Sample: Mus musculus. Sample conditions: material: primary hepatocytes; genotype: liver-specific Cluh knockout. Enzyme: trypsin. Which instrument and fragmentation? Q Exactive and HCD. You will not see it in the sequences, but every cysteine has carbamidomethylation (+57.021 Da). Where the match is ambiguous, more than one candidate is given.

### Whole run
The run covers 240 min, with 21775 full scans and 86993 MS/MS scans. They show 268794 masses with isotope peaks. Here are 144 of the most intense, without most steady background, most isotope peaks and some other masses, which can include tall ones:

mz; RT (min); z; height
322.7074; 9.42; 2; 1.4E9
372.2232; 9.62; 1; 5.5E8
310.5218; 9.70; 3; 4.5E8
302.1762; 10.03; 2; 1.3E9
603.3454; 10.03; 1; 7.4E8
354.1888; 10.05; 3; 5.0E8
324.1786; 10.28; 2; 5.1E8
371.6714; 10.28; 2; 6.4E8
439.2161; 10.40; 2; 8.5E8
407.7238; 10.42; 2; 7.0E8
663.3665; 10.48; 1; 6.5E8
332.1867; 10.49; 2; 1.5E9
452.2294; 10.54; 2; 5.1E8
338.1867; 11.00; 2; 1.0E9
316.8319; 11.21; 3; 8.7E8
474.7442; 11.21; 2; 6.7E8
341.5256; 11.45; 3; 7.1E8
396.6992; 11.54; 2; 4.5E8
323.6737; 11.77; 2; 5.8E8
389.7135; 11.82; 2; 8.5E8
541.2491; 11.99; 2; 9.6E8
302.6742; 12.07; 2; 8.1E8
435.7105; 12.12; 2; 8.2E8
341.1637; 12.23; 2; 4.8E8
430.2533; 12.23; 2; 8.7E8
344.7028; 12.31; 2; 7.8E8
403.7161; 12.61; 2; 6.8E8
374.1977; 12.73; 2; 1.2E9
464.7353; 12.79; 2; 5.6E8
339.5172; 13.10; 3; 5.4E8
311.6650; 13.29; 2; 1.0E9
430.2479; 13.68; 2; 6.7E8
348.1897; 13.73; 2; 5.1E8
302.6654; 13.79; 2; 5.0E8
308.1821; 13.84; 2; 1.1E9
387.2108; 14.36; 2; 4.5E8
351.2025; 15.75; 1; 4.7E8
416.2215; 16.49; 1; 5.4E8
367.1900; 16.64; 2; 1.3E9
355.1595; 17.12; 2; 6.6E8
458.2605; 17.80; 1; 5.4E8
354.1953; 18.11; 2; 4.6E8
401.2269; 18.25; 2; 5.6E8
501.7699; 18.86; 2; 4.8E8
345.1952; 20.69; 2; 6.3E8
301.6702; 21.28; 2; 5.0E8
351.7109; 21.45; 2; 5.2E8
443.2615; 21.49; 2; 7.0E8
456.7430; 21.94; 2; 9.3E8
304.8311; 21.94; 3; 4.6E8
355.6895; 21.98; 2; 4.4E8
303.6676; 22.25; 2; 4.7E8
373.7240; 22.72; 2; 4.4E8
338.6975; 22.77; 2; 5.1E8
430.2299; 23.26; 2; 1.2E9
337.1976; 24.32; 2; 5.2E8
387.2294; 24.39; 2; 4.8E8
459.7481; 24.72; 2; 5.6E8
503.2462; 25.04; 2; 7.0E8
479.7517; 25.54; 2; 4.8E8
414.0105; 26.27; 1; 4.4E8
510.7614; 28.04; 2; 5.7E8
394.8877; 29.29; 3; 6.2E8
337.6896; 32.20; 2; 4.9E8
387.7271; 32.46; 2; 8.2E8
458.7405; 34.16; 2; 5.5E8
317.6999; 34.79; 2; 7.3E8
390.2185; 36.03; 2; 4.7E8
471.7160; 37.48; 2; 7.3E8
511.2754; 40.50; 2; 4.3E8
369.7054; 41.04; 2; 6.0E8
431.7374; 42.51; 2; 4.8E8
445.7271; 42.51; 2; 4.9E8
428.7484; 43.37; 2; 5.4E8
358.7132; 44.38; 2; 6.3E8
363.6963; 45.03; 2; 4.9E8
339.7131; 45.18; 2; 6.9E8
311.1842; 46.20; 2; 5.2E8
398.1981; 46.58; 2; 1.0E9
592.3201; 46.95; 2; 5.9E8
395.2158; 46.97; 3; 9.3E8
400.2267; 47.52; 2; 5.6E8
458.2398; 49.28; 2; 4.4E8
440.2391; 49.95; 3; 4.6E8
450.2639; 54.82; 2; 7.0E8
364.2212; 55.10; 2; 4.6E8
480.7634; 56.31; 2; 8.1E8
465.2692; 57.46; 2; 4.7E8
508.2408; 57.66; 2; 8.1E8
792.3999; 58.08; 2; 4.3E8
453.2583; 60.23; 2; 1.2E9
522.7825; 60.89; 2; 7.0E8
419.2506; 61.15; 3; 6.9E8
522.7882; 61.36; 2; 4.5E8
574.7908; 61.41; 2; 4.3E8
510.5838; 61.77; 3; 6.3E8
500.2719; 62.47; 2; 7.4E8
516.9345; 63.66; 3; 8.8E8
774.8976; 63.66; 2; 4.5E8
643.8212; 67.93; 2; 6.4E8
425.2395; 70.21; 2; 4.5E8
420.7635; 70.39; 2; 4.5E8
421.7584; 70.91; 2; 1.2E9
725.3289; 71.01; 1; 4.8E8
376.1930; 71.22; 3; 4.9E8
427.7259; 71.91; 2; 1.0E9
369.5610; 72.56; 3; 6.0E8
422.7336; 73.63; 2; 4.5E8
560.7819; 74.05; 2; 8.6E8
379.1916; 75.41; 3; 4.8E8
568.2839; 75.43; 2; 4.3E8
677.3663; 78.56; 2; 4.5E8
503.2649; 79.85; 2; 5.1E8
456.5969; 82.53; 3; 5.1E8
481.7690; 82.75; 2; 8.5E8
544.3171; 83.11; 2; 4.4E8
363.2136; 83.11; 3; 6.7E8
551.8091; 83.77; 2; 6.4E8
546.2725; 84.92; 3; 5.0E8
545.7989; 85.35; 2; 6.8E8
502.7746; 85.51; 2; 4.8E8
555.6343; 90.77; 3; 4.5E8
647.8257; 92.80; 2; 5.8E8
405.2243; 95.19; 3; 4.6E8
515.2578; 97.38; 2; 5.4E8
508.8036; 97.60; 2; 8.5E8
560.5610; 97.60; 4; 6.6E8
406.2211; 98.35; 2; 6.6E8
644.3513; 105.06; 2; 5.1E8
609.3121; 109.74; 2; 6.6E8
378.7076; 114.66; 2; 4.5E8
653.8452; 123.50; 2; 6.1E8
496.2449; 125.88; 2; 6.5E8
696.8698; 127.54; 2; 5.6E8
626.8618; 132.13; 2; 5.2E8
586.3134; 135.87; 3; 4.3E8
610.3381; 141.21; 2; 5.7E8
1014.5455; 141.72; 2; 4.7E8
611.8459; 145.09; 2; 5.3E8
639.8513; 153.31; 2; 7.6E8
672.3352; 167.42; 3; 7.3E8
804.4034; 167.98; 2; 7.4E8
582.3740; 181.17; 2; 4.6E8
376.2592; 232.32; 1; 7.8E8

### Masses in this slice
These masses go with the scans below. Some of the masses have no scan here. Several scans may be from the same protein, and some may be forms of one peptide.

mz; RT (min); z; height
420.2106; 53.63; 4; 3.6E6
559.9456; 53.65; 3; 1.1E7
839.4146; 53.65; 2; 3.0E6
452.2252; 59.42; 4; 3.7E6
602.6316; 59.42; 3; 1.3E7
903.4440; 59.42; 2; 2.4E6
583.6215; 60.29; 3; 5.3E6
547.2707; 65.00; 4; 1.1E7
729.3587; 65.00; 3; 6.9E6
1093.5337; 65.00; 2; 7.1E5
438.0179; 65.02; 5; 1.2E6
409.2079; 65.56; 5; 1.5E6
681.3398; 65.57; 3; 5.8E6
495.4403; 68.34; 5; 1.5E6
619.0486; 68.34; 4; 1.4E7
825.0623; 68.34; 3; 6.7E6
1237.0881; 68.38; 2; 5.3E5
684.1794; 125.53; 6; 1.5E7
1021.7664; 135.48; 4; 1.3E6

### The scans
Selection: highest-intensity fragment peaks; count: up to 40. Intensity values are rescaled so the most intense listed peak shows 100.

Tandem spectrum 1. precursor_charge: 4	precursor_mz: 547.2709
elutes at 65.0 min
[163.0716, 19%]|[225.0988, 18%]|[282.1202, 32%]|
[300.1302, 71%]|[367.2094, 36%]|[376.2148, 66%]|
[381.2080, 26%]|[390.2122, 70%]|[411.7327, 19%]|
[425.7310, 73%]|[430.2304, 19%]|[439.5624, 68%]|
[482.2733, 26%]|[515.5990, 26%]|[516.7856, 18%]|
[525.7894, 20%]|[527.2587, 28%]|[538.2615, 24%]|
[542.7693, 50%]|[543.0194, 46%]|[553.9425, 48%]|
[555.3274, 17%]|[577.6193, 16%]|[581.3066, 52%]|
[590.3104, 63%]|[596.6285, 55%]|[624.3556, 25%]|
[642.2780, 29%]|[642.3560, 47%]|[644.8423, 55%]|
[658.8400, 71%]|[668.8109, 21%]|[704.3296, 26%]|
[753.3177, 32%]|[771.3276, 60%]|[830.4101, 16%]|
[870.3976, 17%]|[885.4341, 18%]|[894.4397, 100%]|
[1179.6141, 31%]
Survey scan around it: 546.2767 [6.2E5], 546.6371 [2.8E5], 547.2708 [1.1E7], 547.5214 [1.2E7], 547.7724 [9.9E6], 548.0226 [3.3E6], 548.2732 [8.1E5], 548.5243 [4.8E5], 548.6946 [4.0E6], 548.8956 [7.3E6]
Best match: EGRVISHAISEHVEDAGVHSG [0.99]
Protein: Carbamoyl-phosphate synthase [ammonia], mitochondrial (Cps1, Q8C196)
Explained peaks:
[163.0716, 19%] [y_2+]|[225.0988, 18%] [int. SH]|[282.1202, 32%] [y_3-H2O+]|
[300.1302, 71%] [y_3+]|[367.2094, 36%] [unknown]|[376.2148, 66%] [unknown]|
[381.2080, 26%] [b_7-H2O++]|[390.2122, 70%] [b_7++]|[411.7327, 19%] [unknown]|
[425.7310, 73%] [b_8++]|[430.2304, 19%] [unknown]|[439.5624, 68%] [b_12+++]|
[482.2733, 26%] [b_9++]|[515.5990, 26%] [b_14+++]|[516.7856, 18%] [b_10-H2O++]|
[525.7894, 20%] [b_10++]|[527.2587, 28%] [y_6+]|[538.2615, 24%] [unknown]|
[542.7693, 50%] [prec-H2O++++]|[543.0194, 46%] [prec-NH3++++]|[553.9425, 48%] [b_15+++]|
[555.3274, 17%] [b_5+]|[577.6193, 16%] [b_16+++]|[581.3066, 52%] [b_11-H2O++]|
[590.3104, 63%] [b_11++]|[596.6285, 55%] [b_17+++]|[624.3556, 25%] [unknown]|
[642.2780, 29%] [unknown]|[642.3560, 47%] [b_6+]|[644.8423, 55%] [unknown]|
[658.8400, 71%] [b_12++]|[668.8109, 21%] [y_13++]|[704.3296, 26%] [y_14++]|
[753.3177, 32%] [y_8-H2O+]|[771.3276, 60%] [y_8+]|[830.4101, 16%] [b_15++]|
[870.3976, 17%] [y_9+]|[885.4341, 18%] [b_17-H2O++]|[894.4397, 100%] [b_17++]|
[1179.6141, 31%] [b_11+]

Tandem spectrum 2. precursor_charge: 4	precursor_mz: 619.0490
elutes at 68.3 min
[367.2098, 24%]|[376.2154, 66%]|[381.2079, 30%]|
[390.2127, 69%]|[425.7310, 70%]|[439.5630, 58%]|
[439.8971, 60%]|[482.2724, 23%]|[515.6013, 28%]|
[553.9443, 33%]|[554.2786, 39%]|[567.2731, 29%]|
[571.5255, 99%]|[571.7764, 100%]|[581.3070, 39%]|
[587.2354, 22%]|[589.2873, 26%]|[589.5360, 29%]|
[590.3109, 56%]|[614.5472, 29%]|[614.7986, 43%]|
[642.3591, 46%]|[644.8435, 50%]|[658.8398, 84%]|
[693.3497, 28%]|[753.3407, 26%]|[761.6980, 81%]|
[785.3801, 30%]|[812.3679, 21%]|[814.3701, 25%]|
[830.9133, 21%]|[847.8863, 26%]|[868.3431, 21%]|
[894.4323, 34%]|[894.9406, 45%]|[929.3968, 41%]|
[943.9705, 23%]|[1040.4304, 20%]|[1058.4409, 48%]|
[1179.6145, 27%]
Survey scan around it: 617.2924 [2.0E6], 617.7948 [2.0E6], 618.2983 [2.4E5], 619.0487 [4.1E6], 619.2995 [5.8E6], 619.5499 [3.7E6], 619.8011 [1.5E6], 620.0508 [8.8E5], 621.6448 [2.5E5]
Against scan 1, this peptide measures about 287.11 Da heavier. Shared peaks include scan 1's b_9++, b_11+, b_11++, b_12++, b_12+++, b_14+++, b_15+++ and b_17++. Shifted by that mass, divided by the ion's charge: that scan's y_6+ to 814.3701 (y_9+ here), y_8+ to 1058.4409 (y_11+ here), y_13++ to 812.3679 (y_16++ here), y_14++ to 847.8863 (y_17++ here).
Best match: EGRVISHAISEHVEDAGVHSGDAT [0.99]
Protein: Carbamoyl-phosphate synthase [ammonia], mitochondrial (Cps1, Q8C196)
Explained peaks:
[367.2098, 24%] [unknown]|[376.2154, 66%] [unknown]|[381.2079, 30%] [b_7-H2O++]|
[390.2127, 69%] [b_7++]|[425.7310, 70%] [b_8++]|[439.5630, 58%] [b_12+++]|
[439.8971, 60%] [b_12+++ iso1]|[482.2724, 23%] [b_9++]|[515.6013, 28%] [b_14+++]|
[553.9443, 33%] [b_15+++]|[554.2786, 39%] [b_15+++ iso1]|[567.2731, 29%] [unknown]|
[571.5255, 99%] [unknown]|[571.7764, 100%] [unknown]|[581.3070, 39%] [b_11-H2O++]|
[587.2354, 22%] [unknown]|[589.2873, 26%] [unknown]|[589.5360, 29%] [unknown]|
[590.3109, 56%] [b_11++]|[614.5472, 29%] [prec-H2O++++]|[614.7986, 43%] [prec-NH3++++]|
[642.3591, 46%] [b_6+]|[644.8435, 50%] [unknown]|[658.8398, 84%] [b_12++]|
[693.3497, 28%] [unknown]|[753.3407, 26%] [unknown]|[761.6980, 81%] [b_22+++]|
[785.3801, 30%] [b_23+++]|[812.3679, 21%] [y_16++]|[814.3701, 25%] [y_9+]|
[830.9133, 21%] [unknown]|[847.8863, 26%] [y_17++]|[868.3431, 21%] [unknown]|
[894.4323, 34%] [b_17++]|[894.9406, 45%] [b_17++ iso1]|[929.3968, 41%] [y_10+]|
[943.9705, 23%] [b_18++]|[1040.4304, 20%] [y_11-H2O+]|[1058.4409, 48%] [y_11+]|
[1179.6145, 27%] [b_11+]

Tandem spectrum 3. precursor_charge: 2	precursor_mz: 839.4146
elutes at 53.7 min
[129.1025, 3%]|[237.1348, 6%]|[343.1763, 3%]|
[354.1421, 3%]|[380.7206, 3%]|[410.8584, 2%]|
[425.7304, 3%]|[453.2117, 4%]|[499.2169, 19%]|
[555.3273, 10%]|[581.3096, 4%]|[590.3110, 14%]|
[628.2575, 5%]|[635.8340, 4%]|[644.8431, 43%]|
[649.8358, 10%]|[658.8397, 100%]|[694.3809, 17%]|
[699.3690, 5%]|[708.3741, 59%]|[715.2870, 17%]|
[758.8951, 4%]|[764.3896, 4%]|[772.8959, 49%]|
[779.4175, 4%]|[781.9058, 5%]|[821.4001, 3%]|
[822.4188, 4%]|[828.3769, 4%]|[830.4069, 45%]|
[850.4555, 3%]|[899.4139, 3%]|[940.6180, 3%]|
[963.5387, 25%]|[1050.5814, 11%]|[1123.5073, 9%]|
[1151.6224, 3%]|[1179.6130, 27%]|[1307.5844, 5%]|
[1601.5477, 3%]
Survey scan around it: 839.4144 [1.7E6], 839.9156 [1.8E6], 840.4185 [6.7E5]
Compared with scan 1, this peptide measures about 508.24 Da lighter. Recurring here: scan 1's b_5+, b_8++, b_11+, b_11++ and b_12++.
Best match: EGRVISHAISEHVED [0.99]
Protein: Carbamoyl-phosphate synthase [ammonia], mitochondrial (Cps1, Q8C196)
Explained peaks:
[129.1025, 3%] [unknown]|[237.1348, 6%] [int. HV]|[343.1763, 3%] [b_3+]|
[354.1421, 3%] [int. SEH]|[380.7206, 3%] [unknown]|[410.8584, 2%] [unknown]|
[425.7304, 3%] [b_8++]|[453.2117, 4%] [int. SEHV]|[499.2169, 19%] [y_4+]|
[555.3273, 10%] [b_5+]|[581.3096, 4%] [b_11-H2O++]|[590.3110, 14%] [b_11++]|
[628.2575, 5%] [y_5+]|[635.8340, 4%] [unknown]|[644.8431, 43%] [unknown]|
[649.8358, 10%] [b_12-H2O++]|[658.8397, 100%] [b_12++]|[694.3809, 17%] [unknown]|
[699.3690, 5%] [b_13-H2O++]|[708.3741, 59%] [b_13++]|[715.2870, 17%] [y_6+]|
[758.8951, 4%] [unknown]|[764.3896, 4%] [b_14-NH3++]|[772.8959, 49%] [b_14++]|
[779.4175, 4%] [b_7+]|[781.9058, 5%] [unknown]|[821.4001, 3%] [unknown]|
[822.4188, 4%] [unknown]|[828.3769, 4%] [y_7+]|[830.4069, 45%] [prec-H2O++]|
[850.4555, 3%] [b_8+]|[899.4139, 3%] [y_8+]|[940.6180, 3%] [unknown]|
[963.5387, 25%] [b_9+]|[1050.5814, 11%] [b_10+]|[1123.5073, 9%] [y_10+]|
[1151.6224, 3%] [a_11+]|[1179.6130, 27%] [b_11+]|[1307.5844, 5%] [unknown]|
[1601.5477, 3%] [unknown]

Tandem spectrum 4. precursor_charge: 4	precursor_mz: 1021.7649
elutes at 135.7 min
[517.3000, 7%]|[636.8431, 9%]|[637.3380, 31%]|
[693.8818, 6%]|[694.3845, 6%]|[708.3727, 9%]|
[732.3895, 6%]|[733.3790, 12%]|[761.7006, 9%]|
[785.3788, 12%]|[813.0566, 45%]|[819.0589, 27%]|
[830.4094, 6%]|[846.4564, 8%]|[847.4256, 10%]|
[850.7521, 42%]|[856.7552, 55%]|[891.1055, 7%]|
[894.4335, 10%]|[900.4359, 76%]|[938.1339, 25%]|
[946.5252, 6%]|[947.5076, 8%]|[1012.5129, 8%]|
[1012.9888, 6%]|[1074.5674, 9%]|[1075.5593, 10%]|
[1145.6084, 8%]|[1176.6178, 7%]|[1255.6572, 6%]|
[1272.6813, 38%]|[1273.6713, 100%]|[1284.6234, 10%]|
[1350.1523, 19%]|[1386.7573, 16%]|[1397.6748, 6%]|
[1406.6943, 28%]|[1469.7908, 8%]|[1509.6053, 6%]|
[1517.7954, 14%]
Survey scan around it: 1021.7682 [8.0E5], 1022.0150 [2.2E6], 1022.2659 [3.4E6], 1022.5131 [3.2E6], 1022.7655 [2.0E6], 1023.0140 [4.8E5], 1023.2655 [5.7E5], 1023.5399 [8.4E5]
Compared with scan 2, this peptide measures about 1610.86 Da heavier. Recurring here: scan 2's b_17++, b_22+++ and b_23+++.
Best match: EGRVISHAISEHVEDAGVHSGDATLMLPTQTISQGAIEK [0.90]
Protein: Carbamoyl-phosphate synthase [ammonia], mitochondrial (Cps1, Q8C196)
Explained peaks:
[517.3000, 7%] [y_5+]|[636.8431, 9%] [y_12++]|[637.3380, 31%] [unknown]|
[693.8818, 6%] [unknown]|[694.3845, 6%] [unknown]|[708.3727, 9%] [b_13++]|
[732.3895, 6%] [y_7+]|[733.3790, 12%] [y_21+++]|[761.7006, 9%] [b_22+++]|
[785.3788, 12%] [b_23+++]|[813.0566, 45%] [unknown]|[819.0589, 27%] [b_24+++]|
[830.4094, 6%] [b_15++]|[846.4564, 8%] [unknown]|[847.4256, 10%] [y_25+++]|
[850.7521, 42%] [unknown]|[856.7552, 55%] [b_25+++]|[891.1055, 7%] [unknown]|
[894.4335, 10%] [b_17++]|[900.4359, 76%] [b_26+++]|[938.1339, 25%] [b_27+++]|
[946.5252, 6%] [y_9+]|[947.5076, 8%] [unknown]|[1012.5129, 8%] [b_19++]|
[1012.9888, 6%] [unknown]|[1074.5674, 9%] [y_10+]|[1075.5593, 10%] [unknown]|
[1145.6084, 8%] [unknown]|[1176.6178, 7%] [unknown]|[1255.6572, 6%] [y_12-NH3+]|
[1272.6813, 38%] [y_12+]|[1273.6713, 100%] [unknown]|[1284.6234, 10%] [b_25++]|
[1350.1523, 19%] [b_26++]|[1386.7573, 16%] [unknown]|[1397.6748, 6%] [b_27-H2O++]|
[1406.6943, 28%] [b_27++]|[1469.7908, 8%] [unknown]|[1509.6053, 6%] [unknown]|
[1517.7954, 14%] [unknown]

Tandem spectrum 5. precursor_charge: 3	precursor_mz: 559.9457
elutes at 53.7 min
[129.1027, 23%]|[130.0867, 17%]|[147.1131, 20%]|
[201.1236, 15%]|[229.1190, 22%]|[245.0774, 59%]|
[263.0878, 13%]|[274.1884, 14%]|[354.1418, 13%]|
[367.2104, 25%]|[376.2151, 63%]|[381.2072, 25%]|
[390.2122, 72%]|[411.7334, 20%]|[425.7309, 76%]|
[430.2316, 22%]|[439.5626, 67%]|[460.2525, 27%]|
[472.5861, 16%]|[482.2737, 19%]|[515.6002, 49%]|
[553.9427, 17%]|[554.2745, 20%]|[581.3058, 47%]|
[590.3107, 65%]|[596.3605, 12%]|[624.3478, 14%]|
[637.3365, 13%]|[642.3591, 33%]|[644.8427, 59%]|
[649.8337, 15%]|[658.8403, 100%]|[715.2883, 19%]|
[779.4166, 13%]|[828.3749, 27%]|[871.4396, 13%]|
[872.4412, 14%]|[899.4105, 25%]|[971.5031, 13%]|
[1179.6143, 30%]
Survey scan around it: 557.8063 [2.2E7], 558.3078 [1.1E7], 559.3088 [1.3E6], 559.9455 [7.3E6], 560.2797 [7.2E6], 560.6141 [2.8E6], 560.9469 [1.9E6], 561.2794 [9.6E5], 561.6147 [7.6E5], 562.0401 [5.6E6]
Same neutral mass as scan 3, in a different charge state and at about the same time. Recurring here: that scan's b_7+, b_8++, b_11+, b_11++, b_12++, y_6+, y_7+ and y_8+.
Best match: EGRVISHAISEHVED [0.99]
Protein: Carbamoyl-phosphate synthase [ammonia], mitochondrial (Cps1, Q8C196)
Explained peaks:
[129.1027, 23%] [unknown]|[130.0867, 17%] [unknown]|[147.1131, 20%] [unknown]|
[201.1236, 15%] [int. IS]|[229.1190, 22%] [int. VE]|[245.0774, 59%] [y_2-H2O+]|
[263.0878, 13%] [y_2+]|[274.1884, 14%] [unknown]|[354.1418, 13%] [int. SEH]|
[367.2104, 25%] [unknown]|[376.2151, 63%] [unknown]|[381.2072, 25%] [b_7-H2O++]|
[390.2122, 72%] [b_7++]|[411.7334, 20%] [unknown]|[425.7309, 76%] [b_8++]|
[430.2316, 22%] [unknown]|[439.5626, 67%] [unknown]|[460.2525, 27%] [unknown]|
[472.5861, 16%] [unknown]|[482.2737, 19%] [b_9++]|[515.6002, 49%] [unknown]|
[553.9427, 17%] [prec-H2O+++]|[554.2745, 20%] [prec-NH3+++]|[581.3058, 47%] [b_11-H2O++]|
[590.3107, 65%] [b_11++]|[596.3605, 12%] [unknown]|[624.3478, 14%] [b_6-H2O+]|
[637.3365, 13%] [unknown]|[642.3591, 33%] [b_6+]|[644.8427, 59%] [unknown]|
[649.8337, 15%] [b_12-H2O++]|[658.8403, 100%] [b_12++]|[715.2883, 19%] [y_6+]|
[779.4166, 13%] [b_7+]|[828.3749, 27%] [y_7+]|[871.4396, 13%] [unknown]|
[872.4412, 14%] [unknown]|[899.4105, 25%] [y_8+]|[971.5031, 13%] [unknown]|
[1179.6143, 30%] [b_11+]

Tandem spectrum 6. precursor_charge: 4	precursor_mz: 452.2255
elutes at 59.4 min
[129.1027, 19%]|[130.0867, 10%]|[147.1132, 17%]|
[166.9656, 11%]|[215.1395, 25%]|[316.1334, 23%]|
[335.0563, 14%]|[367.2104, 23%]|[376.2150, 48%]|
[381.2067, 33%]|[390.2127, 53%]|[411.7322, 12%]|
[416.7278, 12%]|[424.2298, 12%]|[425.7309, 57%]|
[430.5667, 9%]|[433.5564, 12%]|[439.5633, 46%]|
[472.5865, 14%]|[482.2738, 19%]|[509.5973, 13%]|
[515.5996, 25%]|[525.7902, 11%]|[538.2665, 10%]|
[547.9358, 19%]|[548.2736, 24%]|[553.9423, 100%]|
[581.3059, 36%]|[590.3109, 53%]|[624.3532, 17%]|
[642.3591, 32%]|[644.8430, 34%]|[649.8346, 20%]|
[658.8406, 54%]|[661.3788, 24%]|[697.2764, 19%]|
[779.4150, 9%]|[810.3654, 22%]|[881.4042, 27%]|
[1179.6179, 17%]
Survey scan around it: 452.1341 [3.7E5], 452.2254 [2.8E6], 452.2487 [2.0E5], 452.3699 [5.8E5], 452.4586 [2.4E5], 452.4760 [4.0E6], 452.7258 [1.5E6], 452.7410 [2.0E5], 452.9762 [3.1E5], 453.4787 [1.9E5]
Against scan 5, this peptide measures about 128.06 Da heavier. Recurring here: scan 5's b_6+, b_7+, b_7++, b_8++, b_9++, b_11+, b_11++ and b_12++.
Best match: EGRVISHAISEHVEDAG [0.99]
Protein: Carbamoyl-phosphate synthase [ammonia], mitochondrial (Cps1, Q8C196)
Explained peaks:
[129.1027, 19%] [unknown]|[130.0867, 10%] [unknown]|[147.1132, 17%] [unknown]|
[166.9656, 11%] [unknown]|[215.1395, 25%] [unknown]|[316.1334, 23%] [unknown]|
[335.0563, 14%] [unknown]|[367.2104, 23%] [unknown]|[376.2150, 48%] [unknown]|
[381.2067, 33%] [b_7-H2O++]|[390.2127, 53%] [b_7++]|[411.7322, 12%] [unknown]|
[416.7278, 12%] [b_8-H2O++]|[424.2298, 12%] [b_4-H2O+]|[425.7309, 57%] [b_8++]|
[430.5667, 9%] [unknown]|[433.5564, 12%] [unknown]|[439.5633, 46%] [b_12+++]|
[472.5865, 14%] [b_13+++]|[482.2738, 19%] [b_9++]|[509.5973, 13%] [unknown]|
[515.5996, 25%] [b_14+++]|[525.7902, 11%] [b_10++]|[538.2665, 10%] [unknown]|
[547.9358, 19%] [unknown]|[548.2736, 24%] [unknown]|[553.9423, 100%] [b_15+++]|
[581.3059, 36%] [b_11-H2O++]|[590.3109, 53%] [b_11++]|[624.3532, 17%] [b_6-H2O+]|
[642.3591, 32%] [b_6+]|[644.8430, 34%] [unknown]|[649.8346, 20%] [b_12-H2O++]|
[658.8406, 54%] [b_12++]|[661.3788, 24%] [unknown]|[697.2764, 19%] [unknown]|
[779.4150, 9%] [b_7+]|[810.3654, 22%] [unknown]|[881.4042, 27%] [unknown]|
[1179.6179, 17%] [b_11+]

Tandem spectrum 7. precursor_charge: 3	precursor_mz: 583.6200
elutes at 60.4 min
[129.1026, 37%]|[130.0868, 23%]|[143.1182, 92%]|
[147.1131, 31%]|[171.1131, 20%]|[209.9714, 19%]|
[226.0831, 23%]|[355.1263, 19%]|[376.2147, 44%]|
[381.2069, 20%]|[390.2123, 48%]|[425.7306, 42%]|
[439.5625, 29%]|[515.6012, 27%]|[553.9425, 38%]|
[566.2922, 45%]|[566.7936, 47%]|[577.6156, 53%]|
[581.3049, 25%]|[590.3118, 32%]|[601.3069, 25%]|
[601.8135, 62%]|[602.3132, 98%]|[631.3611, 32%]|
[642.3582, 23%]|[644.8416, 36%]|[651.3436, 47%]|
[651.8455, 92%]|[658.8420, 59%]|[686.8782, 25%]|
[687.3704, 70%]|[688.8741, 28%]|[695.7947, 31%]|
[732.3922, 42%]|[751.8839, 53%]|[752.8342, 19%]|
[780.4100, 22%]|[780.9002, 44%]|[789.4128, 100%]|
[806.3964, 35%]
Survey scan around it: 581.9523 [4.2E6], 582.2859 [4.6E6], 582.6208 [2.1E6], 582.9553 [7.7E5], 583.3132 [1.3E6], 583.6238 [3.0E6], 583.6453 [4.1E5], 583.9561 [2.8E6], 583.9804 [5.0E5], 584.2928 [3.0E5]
Compared with scan 6, the neutral mass is about 57.03 Da lighter. Shared peaks include scan 6's b_6+, b_7++, b_8++, b_11++ and b_12++.
Best match: EGRVISHAISEHVEDA [0.55]
Protein: Carbamoyl-phosphate synthase [ammonia], mitochondrial (Cps1, Q8C196), if the peptide is right
Explained peaks:
[129.1026, 37%] [unknown]|[130.0868, 23%] [unknown]|[143.1182, 92%] [unknown]|
[147.1131, 31%] [unknown]|[171.1131, 20%] [unknown]|[209.9714, 19%] [unknown]|
[226.0831, 23%] [unknown]|[355.1263, 19%] [unknown]|[376.2147, 44%] [unknown]|
[381.2069, 20%] [b_7-H2O++]|[390.2123, 48%] [b_7++]|[425.7306, 42%] [b_8++]|
[439.5625, 29%] [unknown]|[515.6012, 27%] [unknown]|[553.9425, 38%] [unknown]|
[566.2922, 45%] [unknown]|[566.7936, 47%] [unknown]|[577.6156, 53%] [prec-H2O+++]|
[581.3049, 25%] [b_11-H2O++]|[590.3118, 32%] [b_11++]|[601.3069, 25%] [unknown]|
[601.8135, 62%] [unknown]|[602.3132, 98%] [unknown]|[631.3611, 32%] [unknown]|
[642.3582, 23%] [b_6+]|[644.8416, 36%] [unknown]|[651.3436, 47%] [unknown]|
[651.8455, 92%] [unknown]|[658.8420, 59%] [b_12++]|[686.8782, 25%] [unknown]|
[687.3704, 70%] [unknown]|[688.8741, 28%] [unknown]|[695.7947, 31%] [unknown]|
[732.3922, 42%] [unknown]|[751.8839, 53%] [unknown]|[752.8342, 19%] [unknown]|
[780.4100, 22%] [unknown]|[780.9002, 44%] [unknown]|[789.4128, 100%] [unknown]|
[806.3964, 35%] [unknown]

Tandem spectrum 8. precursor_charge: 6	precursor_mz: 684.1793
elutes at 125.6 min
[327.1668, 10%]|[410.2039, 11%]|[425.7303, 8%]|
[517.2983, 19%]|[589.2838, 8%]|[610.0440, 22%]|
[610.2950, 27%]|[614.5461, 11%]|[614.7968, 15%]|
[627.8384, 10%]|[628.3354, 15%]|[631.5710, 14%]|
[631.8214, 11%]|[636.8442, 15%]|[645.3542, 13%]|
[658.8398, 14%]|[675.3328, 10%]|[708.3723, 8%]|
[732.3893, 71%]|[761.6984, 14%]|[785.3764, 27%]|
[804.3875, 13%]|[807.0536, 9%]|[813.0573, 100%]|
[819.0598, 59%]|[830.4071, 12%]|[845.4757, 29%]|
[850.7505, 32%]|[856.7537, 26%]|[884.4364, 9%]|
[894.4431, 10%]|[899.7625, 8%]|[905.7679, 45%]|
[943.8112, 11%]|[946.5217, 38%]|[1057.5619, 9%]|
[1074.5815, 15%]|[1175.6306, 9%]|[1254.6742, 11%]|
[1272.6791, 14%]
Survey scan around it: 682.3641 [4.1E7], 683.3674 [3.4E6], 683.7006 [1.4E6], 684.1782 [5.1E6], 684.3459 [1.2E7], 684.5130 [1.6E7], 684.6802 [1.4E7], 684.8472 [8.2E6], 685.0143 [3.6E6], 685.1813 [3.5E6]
Against scan 4, this peptide measures about 16.00 Da heavier. Shared peaks include scan 4's b_24+++, b_25+++, y_5+, y_7+, y_9+, y_10+, y_12+ and y_12++. Moved by the same mass, divided by the ion's charge: that scan's b_26+++ to 905.7679.
Best match: EGRVISHAISEHVEDAGVHSGDATLM(ox)LPTQTISQGAIEK [0.99]
Protein: Carbamoyl-phosphate synthase [ammonia], mitochondrial (Cps1, Q8C196)
Explained peaks:
[327.1668, 10%] [int. PTQ]|[410.2039, 11%] [unknown]|[425.7303, 8%] [b_8++]|
[517.2983, 19%] [y_5+]|[589.2838, 8%] [unknown]|[610.0440, 22%] [unknown]|
[610.2950, 27%] [unknown]|[614.5461, 11%] [unknown]|[614.7968, 15%] [unknown]|
[627.8384, 10%] [y_12-H2O++]|[628.3354, 15%] [y_6-NH3+]|[631.5710, 14%] [unknown]|
[631.8214, 11%] [unknown]|[636.8442, 15%] [y_12++]|[645.3542, 13%] [y_6+]|
[658.8398, 14%] [b_12++]|[675.3328, 10%] [b_19+++]|[708.3723, 8%] [b_13++]|
[732.3893, 71%] [y_7+]|[761.6984, 14%] [b_22+++]|[785.3764, 27%] [b_23+++]|
[804.3875, 13%] [unknown]|[807.0536, 9%] [unknown]|[813.0573, 100%] [unknown]|
[819.0598, 59%] [b_24+++]|[830.4071, 12%] [b_15++]|[845.4757, 29%] [y_8+]|
[850.7505, 32%] [unknown]|[856.7537, 26%] [b_25+++]|[884.4364, 9%] [unknown]|
[894.4431, 10%] [b_17++]|[899.7625, 8%] [unknown]|[905.7679, 45%] [b_26+++]|
[943.8112, 11%] [unknown]|[946.5217, 38%] [y_9+]|[1057.5619, 9%] [y_10-NH3+]|
[1074.5815, 15%] [y_10+]|[1175.6306, 9%] [y_11+]|[1254.6742, 11%] [y_12-H2O+]|
[1272.6791, 14%] [y_12+]

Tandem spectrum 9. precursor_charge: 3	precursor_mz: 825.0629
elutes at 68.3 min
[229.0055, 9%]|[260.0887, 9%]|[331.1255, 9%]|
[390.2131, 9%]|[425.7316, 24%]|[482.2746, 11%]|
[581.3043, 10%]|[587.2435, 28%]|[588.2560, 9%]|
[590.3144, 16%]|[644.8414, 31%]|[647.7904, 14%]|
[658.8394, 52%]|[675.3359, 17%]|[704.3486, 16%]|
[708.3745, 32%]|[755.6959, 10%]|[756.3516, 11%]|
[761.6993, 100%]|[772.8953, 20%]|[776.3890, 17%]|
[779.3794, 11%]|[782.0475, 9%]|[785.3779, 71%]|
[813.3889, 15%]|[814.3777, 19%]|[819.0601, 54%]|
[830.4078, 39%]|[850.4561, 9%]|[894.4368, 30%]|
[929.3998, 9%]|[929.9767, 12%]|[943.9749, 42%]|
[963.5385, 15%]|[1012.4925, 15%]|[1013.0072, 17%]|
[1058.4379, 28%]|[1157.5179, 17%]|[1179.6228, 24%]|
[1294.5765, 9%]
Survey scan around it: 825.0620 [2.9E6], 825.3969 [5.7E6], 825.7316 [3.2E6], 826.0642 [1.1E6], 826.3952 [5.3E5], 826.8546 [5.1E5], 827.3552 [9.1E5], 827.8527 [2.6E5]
Same neutral mass as scan 2, in a different charge state and at about the same time. Shared peaks include that scan's b_11+, b_11++, b_12++, b_17++, b_18++, y_9+, y_10+ and y_11+.
Best match: EGRVISHAISEHVEDAGVHSGDAT [0.90]
Protein: Carbamoyl-phosphate synthase [ammonia], mitochondrial (Cps1, Q8C196)
Explained peaks:
[229.0055, 9%] [unknown]|[260.0887, 9%] [int. SGD]|[331.1255, 9%] [int. SGDA]|
[390.2131, 9%] [b_7++]|[425.7316, 24%] [b_8++]|[482.2746, 11%] [b_9++]|
[581.3043, 10%] [b_11-H2O++]|[587.2435, 28%] [y_6+]|[588.2560, 9%] [unknown]|
[590.3144, 16%] [b_11++]|[644.8414, 31%] [unknown]|[647.7904, 14%] [y_13++]|
[658.8394, 52%] [b_12++]|[675.3359, 17%] [unknown]|[704.3486, 16%] [unknown]|
[708.3745, 32%] [b_13++]|[755.6959, 10%] [unknown]|[756.3516, 11%] [unknown]|
[761.6993, 100%] [unknown]|[772.8953, 20%] [b_14++]|[776.3890, 17%] [unknown]|
[779.3794, 11%] [unknown]|[782.0475, 9%] [y_23+++]|[785.3779, 71%] [unknown]|
[813.3889, 15%] [unknown]|[814.3777, 19%] [y_9+]|[819.0601, 54%] [prec-H2O+++]|
[830.4078, 39%] [b_15++]|[850.4561, 9%] [b_8+]|[894.4368, 30%] [b_17++]|
[929.3998, 9%] [y_10+]|[929.9767, 12%] [unknown]|[943.9749, 42%] [b_18++]|
[963.5385, 15%] [b_9+]|[1012.4925, 15%] [b_19++]|[1013.0072, 17%] [unknown]|
[1058.4379, 28%] [y_11+]|[1157.5179, 17%] [y_12+]|[1179.6228, 24%] [b_11+]|
[1294.5765, 9%] [y_13+]

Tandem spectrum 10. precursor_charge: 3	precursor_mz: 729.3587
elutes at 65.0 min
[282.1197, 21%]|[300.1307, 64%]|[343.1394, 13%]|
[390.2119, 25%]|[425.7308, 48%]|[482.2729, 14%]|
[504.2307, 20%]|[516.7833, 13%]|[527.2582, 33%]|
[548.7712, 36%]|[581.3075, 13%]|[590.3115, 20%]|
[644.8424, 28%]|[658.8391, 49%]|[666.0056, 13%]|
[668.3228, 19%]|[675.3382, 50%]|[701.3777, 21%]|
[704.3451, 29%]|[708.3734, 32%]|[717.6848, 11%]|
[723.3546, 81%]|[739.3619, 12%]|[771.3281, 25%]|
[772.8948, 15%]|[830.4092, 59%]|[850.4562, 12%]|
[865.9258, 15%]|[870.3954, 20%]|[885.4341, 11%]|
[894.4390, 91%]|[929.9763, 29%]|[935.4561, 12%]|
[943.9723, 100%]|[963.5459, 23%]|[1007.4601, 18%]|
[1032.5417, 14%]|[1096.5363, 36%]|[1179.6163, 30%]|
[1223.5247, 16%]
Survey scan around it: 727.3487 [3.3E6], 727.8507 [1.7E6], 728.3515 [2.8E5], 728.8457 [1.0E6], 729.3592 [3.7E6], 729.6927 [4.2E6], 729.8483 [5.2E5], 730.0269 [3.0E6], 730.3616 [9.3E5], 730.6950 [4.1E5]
The same neutral mass as scan 1, in a different charge state and at about the same time. The peaks in common include that scan's b_11++, b_12++, b_15++, b_17++, y_3+, y_6+, y_8+ and y_9+.
Best match: EGRVISHAISEHVEDAGVHSG [0.99]
Protein: Carbamoyl-phosphate synthase [ammonia], mitochondrial (Cps1, Q8C196)
Explained peaks:
[282.1197, 21%] [y_3-H2O+]|[300.1307, 64%] [y_3+]|[343.1394, 13%] [unknown]|
[390.2119, 25%] [b_7++]|[425.7308, 48%] [b_8++]|[482.2729, 14%] [b_9++]|
[504.2307, 20%] [y_10++]|[516.7833, 13%] [b_10-H2O++]|[527.2582, 33%] [y_6+]|
[548.7712, 36%] [unknown]|[581.3075, 13%] [b_11-H2O++]|[590.3115, 20%] [b_11++]|
[644.8424, 28%] [unknown]|[658.8391, 49%] [b_12++]|[666.0056, 13%] [unknown]|
[668.3228, 19%] [unknown]|[675.3382, 50%] [unknown]|[701.3777, 21%] [unknown]|
[704.3451, 29%] [unknown]|[708.3734, 32%] [b_13++]|[717.6848, 11%] [unknown]|
[723.3546, 81%] [prec-H2O+++]|[739.3619, 12%] [unknown]|[771.3281, 25%] [y_8+]|
[772.8948, 15%] [b_14++]|[830.4092, 59%] [b_15++]|[850.4562, 12%] [b_8+]|
[865.9258, 15%] [b_16++]|[870.3954, 20%] [y_9+]|[885.4341, 11%] [b_17-H2O++]|
[894.4390, 91%] [b_17++]|[929.9763, 29%] [unknown]|[935.4561, 12%] [b_18-NH3++]|
[943.9723, 100%] [b_18++]|[963.5459, 23%] [b_9+]|[1007.4601, 18%] [y_10+]|
[1032.5417, 14%] [unknown]|[1096.5363, 36%] [unknown]|[1179.6163, 30%] [b_11+]|
[1223.5247, 16%] [y_12+]

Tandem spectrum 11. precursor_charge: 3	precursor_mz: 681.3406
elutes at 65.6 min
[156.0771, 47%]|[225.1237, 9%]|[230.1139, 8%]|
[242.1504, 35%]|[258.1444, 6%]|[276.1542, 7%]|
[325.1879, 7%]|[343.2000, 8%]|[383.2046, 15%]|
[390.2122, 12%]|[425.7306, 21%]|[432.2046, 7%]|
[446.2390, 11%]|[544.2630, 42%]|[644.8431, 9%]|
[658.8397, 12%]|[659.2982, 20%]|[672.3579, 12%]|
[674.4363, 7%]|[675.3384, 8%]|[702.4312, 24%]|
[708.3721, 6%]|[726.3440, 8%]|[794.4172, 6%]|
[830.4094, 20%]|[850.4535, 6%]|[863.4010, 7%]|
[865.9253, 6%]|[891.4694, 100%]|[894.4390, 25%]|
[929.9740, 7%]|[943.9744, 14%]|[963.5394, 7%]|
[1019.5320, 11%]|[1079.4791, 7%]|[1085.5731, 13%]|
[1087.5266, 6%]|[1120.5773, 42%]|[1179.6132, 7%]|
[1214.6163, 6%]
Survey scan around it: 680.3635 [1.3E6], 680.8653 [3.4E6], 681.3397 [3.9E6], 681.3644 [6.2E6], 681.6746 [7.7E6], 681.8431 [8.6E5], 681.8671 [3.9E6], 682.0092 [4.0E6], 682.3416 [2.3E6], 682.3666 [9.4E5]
Compared with scan 10, this peptide measures about 144.05 Da lighter. Recurring here: that scan's b_9+, b_11+, b_12++, b_13++, b_15++, b_16++, b_17++ and b_18++. Moved by the same mass, divided by the ion's charge: scan 10's y_3+ to 156.0771 (y_1+ here), y_6+ to 383.2046 (y_4+ here), y_9+ to 726.3440 (y_7+ here), y_10+ to 863.4010 (y_8+ here), y_10++ to 432.2046 (y_8++ here).
Best match: EGRVISHAISEHVEDAGVH [0.99]
Protein: Carbamoyl-phosphate synthase [ammonia], mitochondrial (Cps1, Q8C196)
Explained peaks:
[156.0771, 47%] [y_1+]|[225.1237, 9%] [unknown]|[230.1139, 8%] [unknown]|
[242.1504, 35%] [unknown]|[258.1444, 6%] [unknown]|[276.1542, 7%] [unknown]|
[325.1879, 7%] [unknown]|[343.2000, 8%] [unknown]|[383.2046, 15%] [y_4+]|
[390.2122, 12%] [b_7++]|[425.7306, 21%] [b_8++]|[432.2046, 7%] [y_8++]|
[446.2390, 11%] [unknown]|[544.2630, 42%] [unknown]|[644.8431, 9%] [unknown]|
[658.8397, 12%] [b_12++]|[659.2982, 20%] [unknown]|[672.3579, 12%] [unknown]|
[674.4363, 7%] [unknown]|[675.3384, 8%] [prec-H2O+++]|[702.4312, 24%] [unknown]|
[708.3721, 6%] [b_13++]|[726.3440, 8%] [y_7+]|[794.4172, 6%] [unknown]|
[830.4094, 20%] [b_15++]|[850.4535, 6%] [b_8+]|[863.4010, 7%] [y_8+]|
[865.9253, 6%] [b_16++]|[891.4694, 100%] [unknown]|[894.4390, 25%] [b_17++]|
[929.9740, 7%] [unknown]|[943.9744, 14%] [b_18++]|[963.5394, 7%] [b_9+]|
[1019.5320, 11%] [unknown]|[1079.4791, 7%] [y_10+]|[1085.5731, 13%] [unknown]|
[1087.5266, 6%] [unknown]|[1120.5773, 42%] [unknown]|[1179.6132, 7%] [b_11+]|
[1214.6163, 6%] [unknown]

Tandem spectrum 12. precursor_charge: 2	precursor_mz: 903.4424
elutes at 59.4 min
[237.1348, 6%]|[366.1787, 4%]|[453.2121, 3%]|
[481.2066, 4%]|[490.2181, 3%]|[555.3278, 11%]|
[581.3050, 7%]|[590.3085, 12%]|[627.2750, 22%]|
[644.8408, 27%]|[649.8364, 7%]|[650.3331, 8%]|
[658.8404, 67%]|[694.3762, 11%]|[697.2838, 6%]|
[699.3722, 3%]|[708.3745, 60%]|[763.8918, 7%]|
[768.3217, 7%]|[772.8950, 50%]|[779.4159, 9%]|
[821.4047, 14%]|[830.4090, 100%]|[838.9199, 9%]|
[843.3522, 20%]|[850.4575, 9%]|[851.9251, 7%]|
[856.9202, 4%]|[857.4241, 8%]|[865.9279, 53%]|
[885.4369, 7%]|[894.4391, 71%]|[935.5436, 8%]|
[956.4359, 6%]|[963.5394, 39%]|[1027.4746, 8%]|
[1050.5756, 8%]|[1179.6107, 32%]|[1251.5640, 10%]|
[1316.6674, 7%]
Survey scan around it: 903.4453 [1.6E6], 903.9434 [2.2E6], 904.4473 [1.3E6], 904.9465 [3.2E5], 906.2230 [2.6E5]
The same neutral mass as scan 6, in a different charge state and at about the same time. Recurring here: that scan's b_7+, b_11+, b_11++ and b_12++.
Best match: EGRVISHAISEHVEDAG [0.99]
Protein: Carbamoyl-phosphate synthase [ammonia], mitochondrial (Cps1, Q8C196)
Explained peaks:
[237.1348, 6%] [int. HV]|[366.1787, 4%] [int. EHV]|[453.2121, 3%] [int. SEHV]|
[481.2066, 4%] [int. HVED]|[490.2181, 3%] [y_5+]|[555.3278, 11%] [b_5+]|
[581.3050, 7%] [b_11-H2O++]|[590.3085, 12%] [b_11++]|[627.2750, 22%] [y_6+]|
[644.8408, 27%] [unknown]|[649.8364, 7%] [b_12-H2O++]|[650.3331, 8%] [b_12-NH3++]|
[658.8404, 67%] [b_12++]|[694.3762, 11%] [unknown]|[697.2838, 6%] [unknown]|
[699.3722, 3%] [b_13-H2O++]|[708.3745, 60%] [b_13++]|[763.8918, 7%] [b_14-H2O++]|
[768.3217, 7%] [unknown]|[772.8950, 50%] [b_14++]|[779.4159, 9%] [b_7+]|
[821.4047, 14%] [b_15-H2O++]|[830.4090, 100%] [b_15++]|[838.9199, 9%] [y_16++]|
[843.3522, 20%] [y_8+]|[850.4575, 9%] [b_8+]|[851.9251, 7%] [unknown]|
[856.9202, 4%] [b_16-H2O++]|[857.4241, 8%] [b_16-NH3++]|[865.9279, 53%] [b_16++]|
[885.4369, 7%] [unknown]|[894.4391, 71%] [prec-H2O++]|[935.5436, 8%] [a_9+]|
[956.4359, 6%] [y_9+]|[963.5394, 39%] [b_9+]|[1027.4746, 8%] [y_10+]|
[1050.5756, 8%] [b_10+]|[1179.6107, 32%] [b_11+]|[1251.5640, 10%] [y_12+]|
[1316.6674, 7%] [b_12+]

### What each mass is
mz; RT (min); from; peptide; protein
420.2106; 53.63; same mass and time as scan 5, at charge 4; EGRVISHAISEHVED; Cps1
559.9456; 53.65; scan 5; EGRVISHAISEHVED; Cps1
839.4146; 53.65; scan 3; EGRVISHAISEHVED; Cps1
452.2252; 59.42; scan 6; EGRVISHAISEHVEDAG; Cps1
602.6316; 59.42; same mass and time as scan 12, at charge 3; EGRVISHAISEHVEDAG; Cps1
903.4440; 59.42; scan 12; EGRVISHAISEHVEDAG; Cps1
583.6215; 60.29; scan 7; EGRVISHAISEHVEDA (uncertain); Cps1, if the peptide is right
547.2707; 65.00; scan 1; EGRVISHAISEHVEDAGVHSG; Cps1
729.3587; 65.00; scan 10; EGRVISHAISEHVEDAGVHSG; Cps1
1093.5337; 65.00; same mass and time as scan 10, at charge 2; EGRVISHAISEHVEDAGVHSG; Cps1
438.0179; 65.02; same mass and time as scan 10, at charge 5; EGRVISHAISEHVEDAGVHSG; Cps1
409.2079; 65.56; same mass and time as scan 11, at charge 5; EGRVISHAISEHVEDAGVH; Cps1
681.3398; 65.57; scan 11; EGRVISHAISEHVEDAGVH; Cps1
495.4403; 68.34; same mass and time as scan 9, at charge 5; EGRVISHAISEHVEDAGVHSGDAT; Cps1
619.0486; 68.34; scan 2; EGRVISHAISEHVEDAGVHSGDAT; Cps1
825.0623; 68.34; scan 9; EGRVISHAISEHVEDAGVHSGDAT; Cps1
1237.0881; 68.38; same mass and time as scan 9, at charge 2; EGRVISHAISEHVEDAGVHSGDAT; Cps1
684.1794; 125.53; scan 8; EGRVISHAISEHVEDAGVHSGDATLM(ox)LPTQTISQGAIEK; Cps1
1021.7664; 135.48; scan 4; EGRVISHAISEHVEDAGVHSGDATLMLPTQTISQGAIEK; Cps1

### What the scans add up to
- Scans 1, 2, 3, 4, 5, 6, 8, 9, 10, 11 and 12: 6 peptides of Carbamoyl-phosphate synthase [ammonia], mitochondrial (Cps1, Q8C196). These scans cover residues 1184-1222 of its 1500 residues. Scan 7 may belong here too.